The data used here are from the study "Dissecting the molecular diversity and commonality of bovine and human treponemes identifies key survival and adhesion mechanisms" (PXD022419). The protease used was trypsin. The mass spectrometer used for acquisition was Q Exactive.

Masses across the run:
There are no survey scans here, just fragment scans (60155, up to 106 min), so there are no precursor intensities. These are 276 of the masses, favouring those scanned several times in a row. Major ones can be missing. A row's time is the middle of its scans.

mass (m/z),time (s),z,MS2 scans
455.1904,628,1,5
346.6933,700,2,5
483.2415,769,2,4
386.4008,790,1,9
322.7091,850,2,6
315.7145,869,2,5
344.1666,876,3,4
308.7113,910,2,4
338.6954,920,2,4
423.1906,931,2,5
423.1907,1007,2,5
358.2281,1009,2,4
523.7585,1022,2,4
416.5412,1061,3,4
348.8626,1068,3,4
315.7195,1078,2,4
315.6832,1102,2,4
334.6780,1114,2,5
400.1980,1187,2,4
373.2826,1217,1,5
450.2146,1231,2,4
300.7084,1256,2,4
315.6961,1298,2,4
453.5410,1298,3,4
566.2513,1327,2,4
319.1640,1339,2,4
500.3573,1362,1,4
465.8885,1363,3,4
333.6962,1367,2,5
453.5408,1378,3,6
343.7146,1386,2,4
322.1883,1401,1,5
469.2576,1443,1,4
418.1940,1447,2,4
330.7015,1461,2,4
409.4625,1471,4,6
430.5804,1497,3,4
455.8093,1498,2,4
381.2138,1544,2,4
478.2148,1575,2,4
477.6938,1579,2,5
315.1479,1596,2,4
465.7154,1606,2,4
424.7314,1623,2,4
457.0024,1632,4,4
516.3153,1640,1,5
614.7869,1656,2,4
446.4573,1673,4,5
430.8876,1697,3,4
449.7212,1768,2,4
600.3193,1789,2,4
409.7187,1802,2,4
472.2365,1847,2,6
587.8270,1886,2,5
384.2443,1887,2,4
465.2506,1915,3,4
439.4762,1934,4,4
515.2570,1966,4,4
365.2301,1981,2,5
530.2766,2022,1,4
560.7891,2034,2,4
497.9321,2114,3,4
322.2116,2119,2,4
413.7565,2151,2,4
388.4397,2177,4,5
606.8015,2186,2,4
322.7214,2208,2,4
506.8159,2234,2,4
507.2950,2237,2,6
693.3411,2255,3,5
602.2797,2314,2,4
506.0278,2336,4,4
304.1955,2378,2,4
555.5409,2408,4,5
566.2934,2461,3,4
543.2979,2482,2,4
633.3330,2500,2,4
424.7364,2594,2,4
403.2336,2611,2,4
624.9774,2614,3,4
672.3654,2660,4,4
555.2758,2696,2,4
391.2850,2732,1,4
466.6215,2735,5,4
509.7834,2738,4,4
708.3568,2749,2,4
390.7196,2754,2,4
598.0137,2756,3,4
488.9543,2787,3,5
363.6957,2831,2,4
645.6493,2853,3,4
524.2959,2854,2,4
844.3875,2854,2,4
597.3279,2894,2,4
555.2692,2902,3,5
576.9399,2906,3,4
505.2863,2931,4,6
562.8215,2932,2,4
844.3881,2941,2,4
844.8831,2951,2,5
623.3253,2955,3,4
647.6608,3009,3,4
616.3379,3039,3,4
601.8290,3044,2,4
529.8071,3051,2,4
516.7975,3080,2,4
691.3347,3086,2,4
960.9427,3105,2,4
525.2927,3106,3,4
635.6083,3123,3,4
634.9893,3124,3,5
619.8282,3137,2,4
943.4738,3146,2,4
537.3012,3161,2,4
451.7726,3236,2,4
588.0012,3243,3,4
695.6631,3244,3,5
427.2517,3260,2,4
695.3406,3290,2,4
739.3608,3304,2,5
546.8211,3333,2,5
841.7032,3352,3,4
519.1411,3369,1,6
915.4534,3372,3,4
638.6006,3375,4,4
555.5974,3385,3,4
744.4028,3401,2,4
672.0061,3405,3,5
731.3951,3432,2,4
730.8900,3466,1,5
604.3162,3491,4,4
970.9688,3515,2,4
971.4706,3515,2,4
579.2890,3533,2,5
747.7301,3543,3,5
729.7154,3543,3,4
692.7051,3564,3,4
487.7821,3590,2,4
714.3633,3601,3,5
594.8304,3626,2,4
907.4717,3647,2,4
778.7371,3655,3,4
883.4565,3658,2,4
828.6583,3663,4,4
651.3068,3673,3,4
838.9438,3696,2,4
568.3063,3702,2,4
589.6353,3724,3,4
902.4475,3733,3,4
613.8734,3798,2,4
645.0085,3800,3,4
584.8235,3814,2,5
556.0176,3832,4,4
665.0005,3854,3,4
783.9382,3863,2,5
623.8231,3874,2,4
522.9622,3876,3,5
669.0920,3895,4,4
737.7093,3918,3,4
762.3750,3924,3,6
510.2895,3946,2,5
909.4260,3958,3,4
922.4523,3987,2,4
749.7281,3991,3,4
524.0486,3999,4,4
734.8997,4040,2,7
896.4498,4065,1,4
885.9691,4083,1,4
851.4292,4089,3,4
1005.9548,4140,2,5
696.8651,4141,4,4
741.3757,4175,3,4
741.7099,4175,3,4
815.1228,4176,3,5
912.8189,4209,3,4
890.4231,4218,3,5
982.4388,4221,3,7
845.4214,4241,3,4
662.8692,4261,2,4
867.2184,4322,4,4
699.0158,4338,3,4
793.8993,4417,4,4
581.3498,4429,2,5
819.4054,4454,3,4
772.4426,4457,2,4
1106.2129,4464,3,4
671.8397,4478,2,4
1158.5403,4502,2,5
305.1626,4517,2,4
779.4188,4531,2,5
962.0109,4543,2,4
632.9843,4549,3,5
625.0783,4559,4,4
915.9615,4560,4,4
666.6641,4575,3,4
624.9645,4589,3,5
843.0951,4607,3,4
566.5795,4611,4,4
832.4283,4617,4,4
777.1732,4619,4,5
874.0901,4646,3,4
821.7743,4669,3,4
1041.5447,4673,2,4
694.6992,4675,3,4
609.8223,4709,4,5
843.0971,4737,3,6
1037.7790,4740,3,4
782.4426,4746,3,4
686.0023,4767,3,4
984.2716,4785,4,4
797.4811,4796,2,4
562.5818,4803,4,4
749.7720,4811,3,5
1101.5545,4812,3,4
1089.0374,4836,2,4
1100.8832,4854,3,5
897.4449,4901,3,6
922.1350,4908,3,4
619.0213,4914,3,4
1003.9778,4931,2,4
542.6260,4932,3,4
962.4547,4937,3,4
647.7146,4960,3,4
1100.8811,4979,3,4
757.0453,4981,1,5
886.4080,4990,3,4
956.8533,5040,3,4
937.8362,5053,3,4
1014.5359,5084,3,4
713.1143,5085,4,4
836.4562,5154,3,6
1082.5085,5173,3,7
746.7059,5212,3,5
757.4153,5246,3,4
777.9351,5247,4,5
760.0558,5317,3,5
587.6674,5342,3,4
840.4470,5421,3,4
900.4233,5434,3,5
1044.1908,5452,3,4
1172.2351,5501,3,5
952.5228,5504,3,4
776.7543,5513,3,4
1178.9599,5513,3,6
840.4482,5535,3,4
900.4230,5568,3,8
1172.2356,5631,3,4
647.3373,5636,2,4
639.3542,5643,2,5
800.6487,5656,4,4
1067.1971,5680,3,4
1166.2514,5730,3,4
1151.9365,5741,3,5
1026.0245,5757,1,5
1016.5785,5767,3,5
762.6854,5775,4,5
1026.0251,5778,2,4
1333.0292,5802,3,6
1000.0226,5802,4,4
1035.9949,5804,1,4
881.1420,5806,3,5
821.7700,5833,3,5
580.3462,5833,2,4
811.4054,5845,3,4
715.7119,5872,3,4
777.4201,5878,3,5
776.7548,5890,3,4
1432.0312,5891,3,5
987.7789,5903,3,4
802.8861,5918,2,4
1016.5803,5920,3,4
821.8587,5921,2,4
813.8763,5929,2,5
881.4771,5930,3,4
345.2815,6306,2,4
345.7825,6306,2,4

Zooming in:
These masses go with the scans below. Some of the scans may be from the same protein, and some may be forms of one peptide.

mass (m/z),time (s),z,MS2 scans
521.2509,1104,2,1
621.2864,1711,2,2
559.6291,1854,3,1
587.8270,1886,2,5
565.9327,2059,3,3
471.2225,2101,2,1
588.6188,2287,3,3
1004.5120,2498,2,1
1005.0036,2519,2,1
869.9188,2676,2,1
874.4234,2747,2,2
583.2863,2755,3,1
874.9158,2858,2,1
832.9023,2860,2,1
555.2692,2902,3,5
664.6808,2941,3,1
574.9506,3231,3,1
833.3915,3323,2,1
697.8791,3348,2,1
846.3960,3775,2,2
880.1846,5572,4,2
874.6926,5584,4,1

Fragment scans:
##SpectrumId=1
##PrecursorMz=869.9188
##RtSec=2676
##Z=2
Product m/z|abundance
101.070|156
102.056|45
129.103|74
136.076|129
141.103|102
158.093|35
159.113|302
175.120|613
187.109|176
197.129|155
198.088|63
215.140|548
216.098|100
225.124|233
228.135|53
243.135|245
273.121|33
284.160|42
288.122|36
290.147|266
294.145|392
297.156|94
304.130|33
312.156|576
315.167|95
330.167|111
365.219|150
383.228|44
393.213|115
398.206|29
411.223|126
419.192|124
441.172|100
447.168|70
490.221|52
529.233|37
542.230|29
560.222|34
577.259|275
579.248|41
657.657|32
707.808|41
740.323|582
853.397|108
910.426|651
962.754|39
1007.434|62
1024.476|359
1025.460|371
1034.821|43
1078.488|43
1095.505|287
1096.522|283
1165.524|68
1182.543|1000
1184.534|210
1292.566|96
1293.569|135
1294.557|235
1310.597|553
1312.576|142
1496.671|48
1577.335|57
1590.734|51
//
Rank 1: ELSVQSANGIYSAEDR
Probability: 99%
Source protein: Flagellar filament 33 kDa core protein (P21989, Treponema phagedenis)
Interpreted peaks:
y1: 175.120
y2: 290.147
y3: 419.192
y4: 490.221
y5: 577.259
y6: 740.323
y7: 853.397
y8: 910.426
y9: 1024.476
y10: 1095.505
y11: 1182.543
y12: 1310.597
b2: 243.135
b3: 330.167
y1-NH3: 158.093
y2-NH3: 273.121
y9-NH3: 1007.434
y10-NH3: 1078.488
y11-NH3: 1165.524
y12-NH3: 1293.569
b2-H2O: 225.124
b3-H2O: 312.156
b4-H2O: 411.223
a1: 102.056
a2: 215.140
int(SV-CO): 159.113
int(SV): 187.109
int(QS-H2O): 198.088
int(QS): 216.098
int(VQ): 228.135
int(SAE): 288.122
int(SVQ-H2O): 297.156
int(SVQ): 315.167
immonium Q: 101.070
immonium Y: 136.076

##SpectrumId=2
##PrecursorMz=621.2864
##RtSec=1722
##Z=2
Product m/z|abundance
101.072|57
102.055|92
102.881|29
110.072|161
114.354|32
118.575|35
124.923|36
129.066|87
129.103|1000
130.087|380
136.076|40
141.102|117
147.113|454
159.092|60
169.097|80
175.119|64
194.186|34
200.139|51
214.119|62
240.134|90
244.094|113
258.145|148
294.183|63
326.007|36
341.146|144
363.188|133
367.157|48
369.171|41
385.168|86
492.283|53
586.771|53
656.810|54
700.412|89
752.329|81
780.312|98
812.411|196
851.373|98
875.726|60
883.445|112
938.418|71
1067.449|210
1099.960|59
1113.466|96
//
Rank 1: AGDDASGLAVSEK with a sodium ion in place of a proton (+21.982 Da); the site is not settled
Probability: 90%
Source protein: Flagellar filament 33 kDa core protein (P21989, Treponema phagedenis)
Interpreted peaks:
y1: 147.113
y3: 385.168
y7 2+: 363.188
y8: 812.411
y9: 883.445
b2: 129.066
b3: 244.094
y1-H2O: 129.103
y1-NH3: 130.087
y3-H2O: 367.157
a2: 101.072
int(SGL-H2O): 240.134
int(SGL): 258.145

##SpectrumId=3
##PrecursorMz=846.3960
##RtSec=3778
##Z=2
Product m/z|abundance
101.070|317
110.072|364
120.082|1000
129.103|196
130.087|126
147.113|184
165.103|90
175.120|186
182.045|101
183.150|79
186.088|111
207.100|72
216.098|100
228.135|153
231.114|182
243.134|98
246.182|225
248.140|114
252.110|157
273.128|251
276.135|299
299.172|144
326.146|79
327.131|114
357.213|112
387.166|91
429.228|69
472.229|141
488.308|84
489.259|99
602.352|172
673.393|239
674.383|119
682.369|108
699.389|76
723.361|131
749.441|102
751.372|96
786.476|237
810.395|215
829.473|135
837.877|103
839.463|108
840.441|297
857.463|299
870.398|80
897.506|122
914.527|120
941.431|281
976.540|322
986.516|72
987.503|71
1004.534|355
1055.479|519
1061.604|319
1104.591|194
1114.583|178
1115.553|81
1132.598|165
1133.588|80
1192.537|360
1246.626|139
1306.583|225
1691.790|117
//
Rank 1: [+42.0106]-MVINHNMSAMFAQR
Probability: 99%
Source protein: a variant or close relative of Flagellar filament 33 kDa core protein (P21989, Treponema phagedenis)
Interpreted peaks:
y1: 175.120
y6: 723.361
y7: 810.395
y8: 941.431
y9: 1055.479
y10: 1192.537
y11: 1306.583
b2: 273.128
precursor-NH3 2+: 837.877
precursor: 1691.790
immonium Q: 101.070
immonium H: 110.072
immonium F: 120.082
Looks chimeric with: QFGRPISAFQNTQFQLANLEVK, 3+, precursor 846.12. Ions: y1 147.113, y2 246.182, b2 276.135, y4 488.308, b4 489.259, y5 602.352, y6 673.393, y7 786.476, b8 857.463, y8 914.527, b9 1004.534, y9 1061.604, b10 1132.598

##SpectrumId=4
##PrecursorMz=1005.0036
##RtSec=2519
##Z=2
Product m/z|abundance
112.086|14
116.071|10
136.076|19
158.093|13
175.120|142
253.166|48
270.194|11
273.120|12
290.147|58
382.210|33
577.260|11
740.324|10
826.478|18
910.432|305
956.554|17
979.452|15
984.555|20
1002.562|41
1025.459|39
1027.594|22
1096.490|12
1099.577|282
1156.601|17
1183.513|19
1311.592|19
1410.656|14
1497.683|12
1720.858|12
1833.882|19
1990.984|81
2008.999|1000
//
Against scan 1, the neutral mass is about 270.17 Da heavier. Recurring here: that scan's y1, y2, y5, y6 and y8.
Rank 1: IRELSVQSAN[+0.9840]GIYSAEDR
Probability: 99%
Source protein: Flagellar filament 33 kDa core protein (P21989, Treponema phagedenis)
Interpreted peaks:
y1: 175.120
y2: 290.147
y5: 577.260
y6: 740.324
y8: 910.432
y9: 1025.459
y10: 1096.490
y12: 1311.592
y13: 1410.656
y14: 1497.683
b2: 270.194
b7: 826.478
b9: 984.555
b10: 1099.577
b11: 1156.601
y1-NH3: 158.093
y2-NH3: 273.120
b2-NH3: 253.166
b3-NH3: 382.210
a9: 956.554
precursor: 2008.999
immonium R-NH3: 112.086
immonium Y: 136.076

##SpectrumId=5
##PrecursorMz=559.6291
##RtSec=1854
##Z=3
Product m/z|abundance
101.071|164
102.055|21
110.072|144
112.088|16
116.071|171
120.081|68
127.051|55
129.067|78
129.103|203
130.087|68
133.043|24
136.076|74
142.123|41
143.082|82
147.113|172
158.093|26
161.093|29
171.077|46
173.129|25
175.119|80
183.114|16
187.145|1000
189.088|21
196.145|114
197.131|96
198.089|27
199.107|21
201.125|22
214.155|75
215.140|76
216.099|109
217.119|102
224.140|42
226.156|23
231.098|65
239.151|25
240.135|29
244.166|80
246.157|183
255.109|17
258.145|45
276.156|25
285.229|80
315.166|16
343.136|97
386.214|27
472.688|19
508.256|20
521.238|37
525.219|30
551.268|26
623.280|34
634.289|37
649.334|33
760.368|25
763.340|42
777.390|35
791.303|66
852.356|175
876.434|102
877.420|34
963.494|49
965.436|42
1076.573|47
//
Rank 1: TLGNTNLSVQKNMEK
Probability: 99%
Source protein: Flagellar filament 33 kDa core protein (P21989, Treponema phagedenis)
Interpreted peaks:
y1: 147.113
y2: 276.156
y4: 521.238
y5: 649.334
y6: 777.390
y8: 963.494
y9: 1076.573
b2: 215.140
y1-H2O: 129.103
y1-NH3: 130.087
y2-H2O: 258.145
y6-NH3: 760.368
b2-H2O: 197.131
a2: 187.145
a3: 244.166
int(NLS): 315.166
immonium Q: 101.071
immonium E: 102.055

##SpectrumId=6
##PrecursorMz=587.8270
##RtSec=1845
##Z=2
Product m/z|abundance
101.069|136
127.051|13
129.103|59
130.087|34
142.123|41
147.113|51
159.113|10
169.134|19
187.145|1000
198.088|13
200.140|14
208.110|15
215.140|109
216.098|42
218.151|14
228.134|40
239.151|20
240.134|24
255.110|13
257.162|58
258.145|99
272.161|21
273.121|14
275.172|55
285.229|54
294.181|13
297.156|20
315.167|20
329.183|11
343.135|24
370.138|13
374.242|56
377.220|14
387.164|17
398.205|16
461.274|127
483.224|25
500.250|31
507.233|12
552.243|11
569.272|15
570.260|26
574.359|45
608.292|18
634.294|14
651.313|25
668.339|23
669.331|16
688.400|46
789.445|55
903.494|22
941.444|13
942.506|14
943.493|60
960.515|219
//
Relative to scan 5, this peptide measures about 502.23 Da lighter. The peaks in common include scan 5's b2 and y1. Shifted by that mass: scan 5's y6 to 275.172 (y2 here), y8 to 461.274 (y4 here), y9 to 574.359 (y5 here).
Rank 1: TLGNTNLSVQK
Probability: 99%
Source protein: Flagellar filament 33 kDa core protein (P21989, Treponema phagedenis)
Interpreted peaks:
y1: 147.113
y2: 275.172
y3: 374.242
y4: 461.274
y5: 574.359
y6: 688.400
y7: 789.445
y8: 903.494
y9: 960.515
b2: 215.140
b3: 272.161
y1-H2O: 129.103
y1-NH3: 130.087
y2-H2O: 257.162
y2-NH3: 258.145
y9-H2O: 942.506
y9-NH3: 943.493
a2: 187.145
int(NT-H2O): 198.088
int(NL-CO): 200.140
int(NT): 216.098
int(NL): 228.134
int(GNT-H2O): 255.110
int(GNT): 273.121
int(NLS-H2O): 297.156
int(NLS): 315.167
int(TNL): 329.183
int(GNTN): 387.164

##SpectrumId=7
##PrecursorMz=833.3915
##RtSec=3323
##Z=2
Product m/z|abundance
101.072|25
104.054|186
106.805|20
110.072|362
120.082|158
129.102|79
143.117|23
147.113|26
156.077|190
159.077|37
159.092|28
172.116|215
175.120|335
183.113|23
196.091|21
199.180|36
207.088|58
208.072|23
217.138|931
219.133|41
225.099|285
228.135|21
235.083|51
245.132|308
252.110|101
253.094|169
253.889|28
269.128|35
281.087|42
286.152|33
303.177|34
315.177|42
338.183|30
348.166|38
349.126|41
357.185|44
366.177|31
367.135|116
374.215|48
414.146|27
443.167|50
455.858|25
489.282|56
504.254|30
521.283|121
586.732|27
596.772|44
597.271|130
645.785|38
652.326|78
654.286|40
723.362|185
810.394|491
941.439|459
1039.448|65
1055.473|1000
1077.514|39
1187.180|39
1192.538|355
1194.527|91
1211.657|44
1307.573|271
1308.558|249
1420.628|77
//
Relative to scan 3, this peptide measures about 26.01 Da lighter. Recurring here: that scan's y1, y6, y7, y8, y9 and y10.
Rank 1: M[+15.9949]VINHNMSAMFAQR
Probability: 99%
Source protein: a variant or close relative of Flagellar filament 33 kDa core protein (P21989, Treponema phagedenis)
Interpreted peaks:
y1: 175.120
y2: 303.177
y3: 374.215
y4: 521.283
y5: 652.326
y6: 723.362
y7: 810.394
y8: 941.439
y9: 1055.473
y10: 1192.538
y10 2+: 596.772
y2-NH3: 286.152
y3-NH3: 357.185
y4-NH3: 504.254
b2-CH4SO: 183.113
int(SA): 159.077
int(IN): 228.135
int(NH): 252.110
immonium Q: 101.072
immonium M: 104.054
immonium H: 110.072
immonium F: 120.082

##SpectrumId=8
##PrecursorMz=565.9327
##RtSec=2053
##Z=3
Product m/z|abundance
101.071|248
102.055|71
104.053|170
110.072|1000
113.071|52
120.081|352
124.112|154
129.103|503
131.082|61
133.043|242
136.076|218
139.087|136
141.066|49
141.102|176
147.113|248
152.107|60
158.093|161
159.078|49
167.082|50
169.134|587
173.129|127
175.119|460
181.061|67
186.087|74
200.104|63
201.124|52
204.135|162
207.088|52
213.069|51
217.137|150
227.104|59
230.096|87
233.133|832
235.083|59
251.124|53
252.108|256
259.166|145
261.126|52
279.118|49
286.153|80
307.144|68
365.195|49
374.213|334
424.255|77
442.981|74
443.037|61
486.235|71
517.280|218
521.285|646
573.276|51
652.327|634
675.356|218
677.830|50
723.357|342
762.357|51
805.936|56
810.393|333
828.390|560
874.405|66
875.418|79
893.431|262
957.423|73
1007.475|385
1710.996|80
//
Rank 1: M[+15.9949]IINHNM[+15.9949]SAMFAQR
Probability: 99%
Source protein: Flagellar filament 33 kDa core protein (P21989, Treponema phagedenis)
Interpreted peaks:
y1: 175.119
y4: 521.285
y5: 652.327
y6: 723.357
y7: 810.393
y8: 957.423
b2: 261.126
b3: 374.213
y1-NH3: 158.093
y2-NH3: 286.153
y8-CH4SO: 893.431
y9-CH4SO: 1007.475
b4-CH4SO: 424.255
b6-CH4SO: 675.356
a2: 233.133
int(SA-CO): 131.082
int(SA-H2O): 141.066
int(SA): 159.078
int(AQ): 200.104
int(MF-CO): 251.124
int(NH): 252.108
int(MF): 279.118
int(INH): 365.195
immonium Q: 101.071
immonium M: 104.053
immonium H: 110.072
immonium F: 120.081

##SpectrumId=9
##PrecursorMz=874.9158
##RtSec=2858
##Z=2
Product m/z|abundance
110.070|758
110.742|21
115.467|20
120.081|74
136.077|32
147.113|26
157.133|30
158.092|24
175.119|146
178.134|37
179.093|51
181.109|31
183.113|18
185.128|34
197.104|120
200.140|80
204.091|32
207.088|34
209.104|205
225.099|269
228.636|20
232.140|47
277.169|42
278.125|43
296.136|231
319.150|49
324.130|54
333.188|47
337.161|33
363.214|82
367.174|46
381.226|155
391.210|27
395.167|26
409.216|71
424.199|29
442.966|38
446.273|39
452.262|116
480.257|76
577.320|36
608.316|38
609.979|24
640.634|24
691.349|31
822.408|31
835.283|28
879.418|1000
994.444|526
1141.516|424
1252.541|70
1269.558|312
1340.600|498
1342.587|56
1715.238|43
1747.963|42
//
Rank 1: IASHAQFN[+0.9840]GMNMLTGR
Probability: 99%
Source protein: Flagellar filament 33 kDa core protein (P21989, Treponema phagedenis)
Interpreted peaks:
y1: 175.119
y2: 232.140
y3: 333.188
y4: 446.273
y5: 577.320
y6: 691.349
y7: 822.408
y8: 879.418
y9: 994.444
y10: 1141.516
y11: 1269.558
y12: 1340.600
b2: 185.128
b4: 409.216
b5: 480.257
b6: 608.316
y1-NH3: 158.092
y11-NH3: 1252.541
b4-H2O: 391.210
a2: 157.133
a4: 381.226
a5: 452.262
int(HA-CO): 181.109
int(SH-CO): 197.104
int(SH-H2O): 207.088
int(HA): 209.104
int(SH): 225.099
int(ASH-H2O): 278.125
int(ASH): 296.136
int(HAQ): 337.161
int(ASHA): 367.174
immonium H: 110.070
immonium F: 120.081

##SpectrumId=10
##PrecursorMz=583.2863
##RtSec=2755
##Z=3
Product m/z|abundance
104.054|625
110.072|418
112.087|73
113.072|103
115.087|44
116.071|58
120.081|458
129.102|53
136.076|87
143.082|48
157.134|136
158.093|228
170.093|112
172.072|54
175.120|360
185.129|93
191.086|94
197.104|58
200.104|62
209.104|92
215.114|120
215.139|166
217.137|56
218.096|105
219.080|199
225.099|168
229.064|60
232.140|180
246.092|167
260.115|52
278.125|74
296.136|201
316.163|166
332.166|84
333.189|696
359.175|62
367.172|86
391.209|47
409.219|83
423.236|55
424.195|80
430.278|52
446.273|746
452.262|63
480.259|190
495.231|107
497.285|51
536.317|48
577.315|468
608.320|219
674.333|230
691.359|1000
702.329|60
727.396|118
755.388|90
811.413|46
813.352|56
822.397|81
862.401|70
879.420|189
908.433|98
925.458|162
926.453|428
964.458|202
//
Against scan 9, the neutral mass is about 0.98 Da lighter. The peaks in common include scan 9's y1, y2, y3, y4, y5, y6, y7 and y8.
Rank 1: IASHAQFNGMNMLTGR
Probability: 99%
Source protein: Flagellar filament 33 kDa core protein (P21989, Treponema phagedenis)
Interpreted peaks:
y1: 175.120
y2: 232.140
y3: 333.189
y4: 446.273
y5: 577.315
y6: 691.359
y7: 822.397
y8: 879.420
b2: 185.129
b4: 409.219
b5: 480.259
b6: 608.320
b7: 755.388
b9: 926.453
y1-NH3: 158.093
y2-NH3: 215.114
y3-NH3: 316.163
y6-NH3: 674.333
y8-NH3: 862.401
b4-H2O: 391.209
b9-H2O: 908.433
a2: 157.134
a5: 452.262
a7: 727.396
int(NG): 172.072
int(SH-CO): 197.104
int(AQ): 200.104
int(HA): 209.104
int(LT): 215.139
int(MN-CO): 218.096
int(SH): 225.099
int(MN): 246.092
int(ASH-H2O): 278.125
int(ASH): 296.136
int(NML): 359.175
int(ASHA): 367.172
int(SHAQ): 424.195
immonium M: 104.054
immonium H: 110.072
immonium R-NH3: 112.087
immonium F: 120.081

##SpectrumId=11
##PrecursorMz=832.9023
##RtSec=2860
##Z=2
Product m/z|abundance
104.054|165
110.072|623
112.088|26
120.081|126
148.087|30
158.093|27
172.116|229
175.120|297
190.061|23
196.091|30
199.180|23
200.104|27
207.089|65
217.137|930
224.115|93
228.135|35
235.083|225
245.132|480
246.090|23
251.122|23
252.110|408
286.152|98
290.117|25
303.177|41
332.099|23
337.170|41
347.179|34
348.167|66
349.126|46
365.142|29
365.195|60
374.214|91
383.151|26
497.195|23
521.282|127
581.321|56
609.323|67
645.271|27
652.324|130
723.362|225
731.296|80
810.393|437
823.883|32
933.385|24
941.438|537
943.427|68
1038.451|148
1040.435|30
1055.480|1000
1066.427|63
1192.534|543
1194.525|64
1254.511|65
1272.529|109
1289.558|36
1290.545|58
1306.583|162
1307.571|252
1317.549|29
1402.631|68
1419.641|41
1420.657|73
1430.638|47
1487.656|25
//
Rank 1: MIINHNMSAMFAQR isolated at M+1
Probability: 90%
Source protein: Flagellar filament 33 kDa core protein (P21989, Treponema phagedenis)
Interpreted peaks:
y1: 175.120
y2: 303.177
y3: 374.214
y4: 521.282
y5: 652.324
y7: 810.393
y9: 1055.480
y10: 1192.534
y11: 1306.583
b2: 245.132
b5: 609.323
b6: 723.362
b8: 941.438
y1-NH3: 158.093
y2-NH3: 286.152
y9-NH3: 1038.451
y11-NH3: 1289.558
y11-NH3 2+: 645.271
y12-NH3: 1402.631
a2: 217.137
a5: 581.321
precursor-NH3 2+: 823.883
int(AQ): 200.104
int(NH-CO): 224.115
int(IN): 228.135
int(NM): 246.090
int(NH): 252.110
int(MSA): 290.117
int(INH): 365.195
int(HNM): 383.151
int(NHNM): 497.195
immonium M: 104.054
immonium H: 110.072
immonium R-NH3: 112.088
immonium F: 120.081

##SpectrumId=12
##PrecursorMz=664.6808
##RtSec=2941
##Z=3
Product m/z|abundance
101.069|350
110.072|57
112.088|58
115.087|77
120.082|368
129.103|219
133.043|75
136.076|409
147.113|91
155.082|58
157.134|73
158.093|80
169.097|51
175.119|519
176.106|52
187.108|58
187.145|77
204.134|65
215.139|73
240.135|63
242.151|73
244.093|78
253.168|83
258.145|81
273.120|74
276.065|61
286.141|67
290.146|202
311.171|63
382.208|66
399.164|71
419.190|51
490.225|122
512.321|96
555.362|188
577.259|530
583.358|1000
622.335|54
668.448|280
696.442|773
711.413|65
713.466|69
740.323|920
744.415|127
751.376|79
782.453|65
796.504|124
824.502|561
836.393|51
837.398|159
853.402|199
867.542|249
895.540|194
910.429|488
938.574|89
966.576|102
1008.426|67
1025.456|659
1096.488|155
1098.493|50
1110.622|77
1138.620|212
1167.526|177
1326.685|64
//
Rank 1: IRELAVQASNGIYSAEDR
Probability: 99%
Source protein: a variant or close relative of Flagellar filament 33 kDa core protein (P21989, Treponema phagedenis)
Interpreted peaks:
y1: 175.119
y2: 290.146
y3: 419.190
y4: 490.225
y5: 577.259
y6: 740.323
y7: 853.402
y8: 910.429
b4: 512.321
b5: 583.358
y1-NH3: 158.093
y2-NH3: 273.120
b2-NH3: 253.168
b3-NH3: 382.208
a5: 555.362
immonium R-NH3: 112.088
immonium Y: 136.076

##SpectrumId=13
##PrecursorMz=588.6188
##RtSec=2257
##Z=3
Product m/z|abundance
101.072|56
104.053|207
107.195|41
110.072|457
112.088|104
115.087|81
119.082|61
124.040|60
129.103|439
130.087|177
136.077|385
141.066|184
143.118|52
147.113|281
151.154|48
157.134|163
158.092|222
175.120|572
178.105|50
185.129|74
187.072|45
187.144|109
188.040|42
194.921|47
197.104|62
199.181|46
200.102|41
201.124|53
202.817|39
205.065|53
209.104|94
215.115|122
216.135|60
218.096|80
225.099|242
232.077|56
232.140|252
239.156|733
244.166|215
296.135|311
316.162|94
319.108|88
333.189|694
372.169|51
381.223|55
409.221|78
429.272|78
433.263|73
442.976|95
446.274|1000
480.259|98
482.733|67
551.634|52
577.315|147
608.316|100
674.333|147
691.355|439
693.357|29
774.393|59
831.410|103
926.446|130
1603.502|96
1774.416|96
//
Relative to scan 10, this peptide measures about 16.00 Da heavier. The peaks in common include scan 10's b6, b9, y1, y2, y3, y4, y5 and y6.
Rank 1: IASHAQFNGM[+15.9949]NMLTGR
Probability: 99%
Source protein: Flagellar filament 33 kDa core protein (P21989, Treponema phagedenis)
Interpreted peaks:
y1: 175.120
y2: 232.140
y3: 333.189
y4: 446.274
y5: 577.315
y6: 691.355
b2: 185.129
b4: 409.221
b5: 480.259
b6: 608.316
b9: 926.446
y1-NH3: 158.092
y2-NH3: 215.115
y3-NH3: 316.162
y6-NH3: 674.333
y7-CH4SO: 774.393
y8-CH4SO: 831.410
a2: 157.134
a3: 244.166
a4: 381.223
int(SH-CO): 197.104
int(AQ): 200.102
int(GM[+15.9949]): 205.065
int(HA): 209.104
int(SH): 225.099
int(ASH): 296.135
int(NGM[+15.9949]): 319.108
immonium Q: 101.072
immonium M: 104.053
immonium H: 110.072
immonium R-NH3: 112.088

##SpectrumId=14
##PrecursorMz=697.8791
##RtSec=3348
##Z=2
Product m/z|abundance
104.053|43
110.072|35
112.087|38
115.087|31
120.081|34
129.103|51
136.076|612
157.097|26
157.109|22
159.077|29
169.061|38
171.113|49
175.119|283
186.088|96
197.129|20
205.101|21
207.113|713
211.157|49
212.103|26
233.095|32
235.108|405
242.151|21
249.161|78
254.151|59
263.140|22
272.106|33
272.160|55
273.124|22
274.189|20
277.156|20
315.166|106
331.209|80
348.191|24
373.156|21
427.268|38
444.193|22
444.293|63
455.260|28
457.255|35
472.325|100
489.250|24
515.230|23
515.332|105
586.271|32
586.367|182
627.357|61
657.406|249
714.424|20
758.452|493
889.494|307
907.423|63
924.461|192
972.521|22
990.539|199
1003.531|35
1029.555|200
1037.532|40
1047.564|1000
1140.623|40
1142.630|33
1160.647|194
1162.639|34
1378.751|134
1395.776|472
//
Rank 1: AYIGTMTAAALGVR
Probability: 99%
Source protein: Flagellar filament 33 kDa core protein (P21989, Treponema phagedenis)
Interpreted peaks:
y1: 175.119
y2: 274.189
y3: 331.209
y4: 444.293
y5: 515.332
y6: 586.367
y7: 657.406
y8: 758.452
y9: 889.494
y10: 990.539
y11: 1047.564
y12: 1160.647
b2: 235.108
b3: 348.191
y1-H2O: 157.109
y4-NH3: 427.268
y11-H2O: 1029.555
y12-H2O: 1142.630
a2: 207.113
int(GV-CO): 129.103
int(GV): 157.097
int(GT): 159.077
int(IG): 171.113
int(TM-CO): 205.101
int(TM): 233.095
int(ALG): 242.151
int(YI-CO): 249.161
int(IGT-H2O): 254.151
int(IGT): 272.160
int(YI): 277.156
int(TAAA): 315.166
immonium M: 104.053
immonium R-NH3: 112.087
immonium Y: 136.076

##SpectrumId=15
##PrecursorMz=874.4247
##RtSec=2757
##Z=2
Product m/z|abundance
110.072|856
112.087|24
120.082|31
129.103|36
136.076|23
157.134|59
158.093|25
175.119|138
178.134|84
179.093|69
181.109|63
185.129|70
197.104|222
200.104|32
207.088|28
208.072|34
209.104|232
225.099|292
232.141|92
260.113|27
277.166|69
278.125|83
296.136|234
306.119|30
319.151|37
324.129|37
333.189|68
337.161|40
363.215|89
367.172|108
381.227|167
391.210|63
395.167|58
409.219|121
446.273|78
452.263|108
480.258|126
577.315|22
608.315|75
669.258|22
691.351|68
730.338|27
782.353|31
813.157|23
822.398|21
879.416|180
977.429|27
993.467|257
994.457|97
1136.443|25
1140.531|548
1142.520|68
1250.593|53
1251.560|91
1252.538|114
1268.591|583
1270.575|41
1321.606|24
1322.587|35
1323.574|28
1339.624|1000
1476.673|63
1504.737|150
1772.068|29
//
The same neutral mass as scan 10, in a different charge state and at about the same time. Shared peaks include that scan's y1, y2, y3, y4, y5, y6, y7 and y8.
Rank 1: IASHAQFNGMNMLTGR
Probability: 99%
Source protein: Flagellar filament 33 kDa core protein (P21989, Treponema phagedenis)
Interpreted peaks:
y1: 175.119
y2: 232.141
y3: 333.189
y4: 446.273
y5: 577.315
y6: 691.351
y7: 822.398
y8: 879.416
y9: 993.467
y10: 1140.531
y11: 1268.591
y12: 1339.624
y13: 1476.673
y14 2+: 782.353
b2: 185.129
b4: 409.219
b5: 480.258
b6: 608.315
y1-NH3: 158.093
y11-H2O: 1250.593
y11-NH3: 1251.560
y12-H2O: 1321.606
y12-NH3: 1322.587
y13-NH3 2+: 730.338
b4-H2O: 391.210
a2: 157.134
a4: 381.227
a5: 452.263
int(HA-CO): 181.109
int(SH-CO): 197.104
int(AQ): 200.104
int(SH-H2O): 207.088
int(HA): 209.104
int(SH): 225.099
int(ASH-H2O): 278.125
int(ASH): 296.136
int(HAQ): 337.161
int(ASHA): 367.172
immonium H: 110.072
immonium R-NH3: 112.087
immonium F: 120.082

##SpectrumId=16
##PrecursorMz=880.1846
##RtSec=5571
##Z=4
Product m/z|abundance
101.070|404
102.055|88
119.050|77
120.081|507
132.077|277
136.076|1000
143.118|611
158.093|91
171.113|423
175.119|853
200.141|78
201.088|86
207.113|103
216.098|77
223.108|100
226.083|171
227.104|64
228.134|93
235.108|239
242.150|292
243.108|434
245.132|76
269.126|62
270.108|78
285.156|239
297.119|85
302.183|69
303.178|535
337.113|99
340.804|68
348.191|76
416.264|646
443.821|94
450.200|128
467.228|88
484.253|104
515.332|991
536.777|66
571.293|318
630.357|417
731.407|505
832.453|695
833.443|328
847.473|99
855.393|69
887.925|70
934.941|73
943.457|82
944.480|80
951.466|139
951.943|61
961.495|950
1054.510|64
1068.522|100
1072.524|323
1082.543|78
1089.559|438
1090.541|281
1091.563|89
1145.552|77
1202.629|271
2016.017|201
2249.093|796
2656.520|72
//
Rank 1: GLNQASTNAQNGISFIQVAESYLQETTDVIQR with a sodium ion in place of a proton (+21.982 Da) (unlocalised)
Probability: 90%
Source protein: Flagellar filament 33 kDa core protein (P21989, Treponema phagedenis)
Interpreted peaks:
y1: 175.119
y2: 303.178
y3: 416.264
y4: 515.332
y5: 630.357
y6: 731.407
y7: 832.453
y8: 961.495
y9: 1089.559
y10: 1202.629
y16 2+: 951.466
y19: 2249.093
b2: 171.113
b3: 285.156
b5: 484.253
y1-NH3: 158.093
y8-NH3: 944.480
y9-NH3: 1072.524
b5-NH3: 467.228
a2: 143.118
int(LN-CO): 200.141
int(SF-CO): 207.113
int(TN): 216.098
int(LN): 228.134
int(SF): 235.108
int(IQ): 242.150
int(NQ): 243.108
int(ISF): 348.191
int(QVAE[+21.9819]): 450.200
immonium Q: 101.070
immonium E: 102.055
immonium F: 120.081
immonium Y: 136.076

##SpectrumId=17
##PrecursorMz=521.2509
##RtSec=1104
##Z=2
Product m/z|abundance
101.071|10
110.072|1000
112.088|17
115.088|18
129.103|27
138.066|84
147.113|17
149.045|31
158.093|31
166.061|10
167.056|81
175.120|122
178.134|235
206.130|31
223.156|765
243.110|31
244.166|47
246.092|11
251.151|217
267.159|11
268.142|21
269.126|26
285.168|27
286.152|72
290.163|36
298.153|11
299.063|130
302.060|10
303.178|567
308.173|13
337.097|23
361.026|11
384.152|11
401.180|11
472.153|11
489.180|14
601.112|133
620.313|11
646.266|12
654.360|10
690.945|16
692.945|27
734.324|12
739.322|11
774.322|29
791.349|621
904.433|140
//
Rank 1: HIGANMDQR
Probability: 99%
Source protein: Flagellar filament 33 kDa core protein (P21989, Treponema phagedenis)
Interpreted peaks:
y1: 175.120
y2: 303.178
y6: 734.324
y7: 791.349
y8: 904.433
b2: 251.151
b3: 308.173
b7: 739.322
y1-NH3: 158.093
y2-H2O: 285.168
y2-NH3: 286.152
y3-NH3: 401.180
y5-NH3: 646.266
y7-NH3: 774.322
b3-H2O: 290.163
a2: 223.156
int(GAN): 243.110
int(NM): 246.092
int(NMDQ): 489.180
immonium Q: 101.071
immonium H: 110.072
immonium R-NH3: 112.088

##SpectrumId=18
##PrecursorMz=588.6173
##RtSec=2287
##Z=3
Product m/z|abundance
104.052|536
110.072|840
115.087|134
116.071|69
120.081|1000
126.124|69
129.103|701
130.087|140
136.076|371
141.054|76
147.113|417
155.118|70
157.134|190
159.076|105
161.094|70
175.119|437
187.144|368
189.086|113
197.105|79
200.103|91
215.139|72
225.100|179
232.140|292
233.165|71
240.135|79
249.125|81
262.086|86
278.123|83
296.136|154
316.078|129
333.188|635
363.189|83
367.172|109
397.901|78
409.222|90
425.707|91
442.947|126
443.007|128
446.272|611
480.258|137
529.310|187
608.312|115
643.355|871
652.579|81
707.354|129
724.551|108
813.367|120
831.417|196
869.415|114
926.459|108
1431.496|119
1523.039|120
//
The same precursor as scan 13. A modification may sit on another residue here, which would move the fragments between the two sites. The peaks in common include scan 13's b4, b5, b6, b9, y1, y2, y3 and y4.
Rank 1: IASHAQFNGMNM[+15.9949]LTGR
Probability: 90%
Also possible: IASHAQFNGM[+15.9949]NMLTGR (5%)
Too few site-determining ions to place the modification firmly.
Source protein: Flagellar filament 33 kDa core protein (P21989, Treponema phagedenis)
Interpreted peaks, assuming the first:
y1: 175.119
y2: 232.140
y3: 333.188
y4: 446.272
y6: 707.354
b4: 409.222
b5: 480.258
b6: 608.312
b8: 869.415
b9: 926.459
y5-CH4SO: 529.310
y6-CH4SO: 643.355
y8-CH4SO: 831.417
a2: 157.134
int(AS): 159.076
int(LT-CO): 187.144
int(SH-CO): 197.105
int(AQ): 200.103
int(LT): 215.139
int(SH): 225.100
int(NM[+15.9949]): 262.086
int(ASH-H2O): 278.123
int(ASH): 296.136
int(ASHA): 367.172
immonium M: 104.052
immonium H: 110.072
immonium F: 120.081

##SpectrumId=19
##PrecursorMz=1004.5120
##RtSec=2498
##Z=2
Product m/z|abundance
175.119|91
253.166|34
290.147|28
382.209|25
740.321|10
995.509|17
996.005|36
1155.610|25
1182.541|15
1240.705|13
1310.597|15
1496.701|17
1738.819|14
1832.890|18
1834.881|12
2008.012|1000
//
Compared with scan 4, the neutral mass is about 0.98 Da lighter. Recurring here: scan 4's y1, y2 and y6. Moved by the same mass: that scan's b11 to 1155.610, y12 to 1310.597, y14 to 1496.701.
Rank 1: IRELSVQSANGIYSAEDR
Probability: 90%
Source protein: Flagellar filament 33 kDa core protein (P21989, Treponema phagedenis)
Interpreted peaks:
y1: 175.119
y2: 290.147
y6: 740.321
y11: 1182.541
y12: 1310.597
y14: 1496.701
y16: 1738.819
b11: 1155.610
b2-NH3: 253.166
b3-NH3: 382.209
precursor-H2O 2+: 995.509
precursor-NH3 2+: 996.005
precursor: 2008.012

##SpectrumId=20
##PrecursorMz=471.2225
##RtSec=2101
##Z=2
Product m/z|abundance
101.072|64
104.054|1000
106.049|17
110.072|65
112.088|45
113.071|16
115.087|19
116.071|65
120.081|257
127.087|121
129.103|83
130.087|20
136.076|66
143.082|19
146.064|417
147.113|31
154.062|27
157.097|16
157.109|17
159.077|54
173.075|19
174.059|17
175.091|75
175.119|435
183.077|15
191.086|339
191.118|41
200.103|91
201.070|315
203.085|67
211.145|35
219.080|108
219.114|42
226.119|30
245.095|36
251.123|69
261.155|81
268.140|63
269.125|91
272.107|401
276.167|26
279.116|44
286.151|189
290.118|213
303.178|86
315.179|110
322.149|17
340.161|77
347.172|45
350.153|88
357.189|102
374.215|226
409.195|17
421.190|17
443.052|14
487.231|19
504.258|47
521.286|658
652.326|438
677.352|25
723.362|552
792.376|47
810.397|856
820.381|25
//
Compared with scan 7, the neutral mass is about 724.34 Da lighter. Shared peaks include that scan's y1, y2, y3, y4, y5, y6 and y7.
Rank 1: MSAMFAQR
Probability: 99%
Source protein: Flagellar filament 33 kDa core protein (P21989, Treponema phagedenis)
Interpreted peaks:
y1: 175.119
y2: 303.178
y3: 374.215
y4: 521.286
y5: 652.326
y6: 723.362
y7: 810.397
b2: 219.080
b3: 290.118
y1-H2O: 157.109
y2-NH3: 286.151
y3-NH3: 357.189
y4-NH3: 504.258
y7-H2O: 792.376
b2-H2O: 201.070
b3-H2O: 272.107
a2: 191.086
int(SA): 159.077
int(AM-CO): 175.091
int(FA-CO): 191.118
int(AQ): 200.103
int(AM): 203.085
int(FA): 219.114
int(MF-CO): 251.123
int(MF): 279.116
int(FAQ): 347.172
int(AMF): 350.153
int(AMFA): 421.190
immonium Q: 101.072
immonium M: 104.054
immonium R-NH3: 112.088
immonium F: 120.081

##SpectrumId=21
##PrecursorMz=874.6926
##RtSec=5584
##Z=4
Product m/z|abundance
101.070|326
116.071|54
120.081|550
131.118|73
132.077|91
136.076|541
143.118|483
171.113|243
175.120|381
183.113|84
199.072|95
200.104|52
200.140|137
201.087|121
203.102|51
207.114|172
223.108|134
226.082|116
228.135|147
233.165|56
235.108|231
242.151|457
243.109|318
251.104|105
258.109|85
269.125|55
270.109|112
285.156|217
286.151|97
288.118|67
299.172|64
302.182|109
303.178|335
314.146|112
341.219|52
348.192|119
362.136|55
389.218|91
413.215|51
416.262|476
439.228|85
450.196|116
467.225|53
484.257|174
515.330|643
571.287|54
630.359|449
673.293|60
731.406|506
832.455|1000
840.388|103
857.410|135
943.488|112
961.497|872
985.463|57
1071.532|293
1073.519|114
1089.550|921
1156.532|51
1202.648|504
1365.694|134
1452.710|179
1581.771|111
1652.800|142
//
Compared with scan 16, this peptide measures about 21.97 Da lighter. Recurring here: that scan's y3, y4, y5, y6, y7, y8, y9 and y10.
Rank 1: GLNQASTNAQNGISFIQVAESYLQETTDVIQR
Probability: 99%
Source protein: Flagellar filament 33 kDa core protein (P21989, Treponema phagedenis)
Interpreted peaks:
y1: 175.120
y2: 303.178
y3: 416.262
y4: 515.330
y5: 630.359
y6: 731.406
y7: 832.455
y8: 961.497
y9: 1089.550
y10: 1202.648
y11: 1365.694
y13: 1581.771
y14: 1652.800
b2: 171.113
b3: 285.156
b4: 413.215
b5: 484.257
b6: 571.287
b9: 857.410
b10: 985.463
b12: 1156.532
y2-NH3: 286.151
y8-H2O: 943.488
y9-H2O: 1071.532
b5-NH3: 467.225
b9-NH3: 840.388
a2: 143.118
int(QA): 200.104
int(LN-CO): 200.140
int(AE): 201.087
int(TT): 203.102
int(SF-CO): 207.114
int(SY-CO): 223.108
int(LN): 228.135
int(SF): 235.108
int(IQ): 242.151
int(NQ): 243.109
int(SY): 251.104
int(QE): 258.109
int(AES-H2O): 270.109
int(AES): 288.118
int(QVA): 299.172
int(NQA): 314.146
int(IQV): 341.219
int(ISF): 348.192
int(FIQ): 389.218
immonium Q: 101.070
immonium F: 120.081
immonium Y: 136.076

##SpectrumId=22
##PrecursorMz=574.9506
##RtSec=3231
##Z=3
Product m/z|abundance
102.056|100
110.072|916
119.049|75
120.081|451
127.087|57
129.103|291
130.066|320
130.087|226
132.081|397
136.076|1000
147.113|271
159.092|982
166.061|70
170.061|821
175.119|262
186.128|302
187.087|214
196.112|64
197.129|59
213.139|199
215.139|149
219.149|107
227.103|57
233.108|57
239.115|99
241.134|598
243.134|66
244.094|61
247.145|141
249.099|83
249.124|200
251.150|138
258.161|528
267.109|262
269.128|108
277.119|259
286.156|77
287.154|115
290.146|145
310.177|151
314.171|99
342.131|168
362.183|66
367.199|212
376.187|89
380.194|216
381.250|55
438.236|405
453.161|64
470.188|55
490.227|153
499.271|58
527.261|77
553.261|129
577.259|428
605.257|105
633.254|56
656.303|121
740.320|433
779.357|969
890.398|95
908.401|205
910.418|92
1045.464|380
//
Compared with scan 12, the neutral mass is about 269.19 Da lighter. The peaks in common include that scan's y1, y2, y4, y5, y6 and y8. Moved by the same mass: scan 12's b4 to 243.134 (b2 here), b5 to 314.171 (b3 here).
Rank 1: ELAVQASNGIYSAEDR
Probability: 99%
Source protein: a variant or close relative of Flagellar filament 33 kDa core protein (P21989, Treponema phagedenis)
Interpreted peaks:
y1: 175.119
y2: 290.146
y4: 490.227
y5: 577.259
y6: 740.320
y8: 910.418
b2: 243.134
b3: 314.171
a1: 102.056
a2: 215.139
immonium Y: 136.076
Looks chimeric with: WVFEIHEPEDAGYK, 3+, precursor 573.94. Ions: y1 147.113, b2 286.156, y2 310.177, y3 367.199, y4 438.236, y5 553.261, y7 779.357, y8 908.401, y9 1045.464

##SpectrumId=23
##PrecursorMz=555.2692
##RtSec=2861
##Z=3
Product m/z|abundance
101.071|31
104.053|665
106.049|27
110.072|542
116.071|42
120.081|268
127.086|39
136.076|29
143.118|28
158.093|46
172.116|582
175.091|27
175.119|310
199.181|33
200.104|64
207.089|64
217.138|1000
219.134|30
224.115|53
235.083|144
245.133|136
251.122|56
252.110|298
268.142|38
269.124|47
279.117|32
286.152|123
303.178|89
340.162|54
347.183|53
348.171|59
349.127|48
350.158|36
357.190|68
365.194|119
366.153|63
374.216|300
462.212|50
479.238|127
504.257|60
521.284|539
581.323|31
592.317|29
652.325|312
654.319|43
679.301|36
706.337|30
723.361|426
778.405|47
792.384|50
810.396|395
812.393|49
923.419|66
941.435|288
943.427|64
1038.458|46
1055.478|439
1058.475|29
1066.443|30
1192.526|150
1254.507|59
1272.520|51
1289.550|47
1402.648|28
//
Relative to scan 8, the neutral mass is about 31.99 Da lighter. The peaks in common include scan 8's y1, y4, y5 and y7.
Rank 1: MIINHNMSAMFAQR
Probability: 99%
Source protein: Flagellar filament 33 kDa core protein (P21989, Treponema phagedenis)
Interpreted peaks:
y1: 175.119
y2: 303.178
y3: 374.216
y4: 521.284
y5: 652.325
y7: 810.396
y9: 1055.478
b2: 245.133
b6: 723.361
b8: 941.435
y1-NH3: 158.093
y2-NH3: 286.152
y3-NH3: 357.190
y4-NH3: 504.257
y7-H2O: 792.384
y9-NH3: 1038.458
y11-NH3: 1289.550
y12-NH3: 1402.648
b6-NH3: 706.337
b8-H2O: 923.419
b8-H2O 2+: 462.212
a2: 217.138
int(AQ): 200.104
int(NH-CO): 224.115
int(MF-CO): 251.122
int(NH): 252.110
int(MF): 279.117
int(INH): 365.194
int(NHN): 366.153
int(INHN): 479.238
immonium Q: 101.071
immonium M: 104.053
immonium H: 110.072
immonium F: 120.081

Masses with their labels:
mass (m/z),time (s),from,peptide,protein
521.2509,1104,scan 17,HIGANMDQR,Flagellar filament 33 kDa core protein (P21989)
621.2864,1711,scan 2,"AGDDASGLAVSEK, carrying a sodium ion in place of a proton (+21.982 Da) at an undetermined site",Flagellar filament 33 kDa core protein (P21989)
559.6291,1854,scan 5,TLGNTNLSVQKNMEK,Flagellar filament 33 kDa core protein (P21989)
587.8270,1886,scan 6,TLGNTNLSVQK,Flagellar filament 33 kDa core protein (P21989)
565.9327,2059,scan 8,M[+15.9949]IINHNM[+15.9949]SAMFAQR,Flagellar filament 33 kDa core protein (P21989)
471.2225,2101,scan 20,MSAMFAQR,Flagellar filament 33 kDa core protein (P21989)
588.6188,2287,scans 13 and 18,IASHAQFNGM[+15.9949]NMLTGR,Flagellar filament 33 kDa core protein (P21989)
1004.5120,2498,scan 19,IRELSVQSANGIYSAEDR,Flagellar filament 33 kDa core protein (P21989)
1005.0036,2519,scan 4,IRELSVQSAN[+0.9840]GIYSAEDR,Flagellar filament 33 kDa core protein (P21989)
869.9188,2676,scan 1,ELSVQSANGIYSAEDR,Flagellar filament 33 kDa core protein (P21989)
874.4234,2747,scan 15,IASHAQFNGMNMLTGR,Flagellar filament 33 kDa core protein (P21989)
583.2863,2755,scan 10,IASHAQFNGMNMLTGR,Flagellar filament 33 kDa core protein (P21989)
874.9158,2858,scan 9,IASHAQFN[+0.9840]GMNMLTGR,Flagellar filament 33 kDa core protein (P21989)
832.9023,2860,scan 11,MIINHNMSAMFAQR isolated at M+1,Flagellar filament 33 kDa core protein (P21989)
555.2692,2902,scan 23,MIINHNMSAMFAQR,Flagellar filament 33 kDa core protein (P21989)
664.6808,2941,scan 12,IRELAVQASNGIYSAEDR,a variant or close relative of Flagellar filament 33 kDa core protein (P21989)
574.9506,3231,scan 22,ELAVQASNGIYSAEDR,a variant or close relative of Flagellar filament 33 kDa core protein (P21989)
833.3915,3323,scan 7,M[+15.9949]VINHNMSAMFAQR,a variant or close relative of Flagellar filament 33 kDa core protein (P21989)
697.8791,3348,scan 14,AYIGTMTAAALGVR,Flagellar filament 33 kDa core protein (P21989)
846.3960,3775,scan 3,[+42.0106]-MVINHNMSAMFAQR,a variant or close relative of Flagellar filament 33 kDa core protein (P21989)
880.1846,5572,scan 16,"GLNQASTNAQNGISFIQVAESYLQETTDVIQR and a sodium ion in place of a proton (+21.982 Da), position not fixed by the fragments",Flagellar filament 33 kDa core protein (P21989)
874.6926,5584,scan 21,GLNQASTNAQNGISFIQVAESYLQETTDVIQR,Flagellar filament 33 kDa core protein (P21989)

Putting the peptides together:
- Scans 1, 2, 3, 4, 5, 6, 7, 8, 9, 10, 11, 12, 13, 14, 15, 16, 17, 18, 19, 20, 21, 22 and 23: 14 peptides of Flagellar filament 33 kDa core protein (P21989, Treponema phagedenis) or of its close relatives.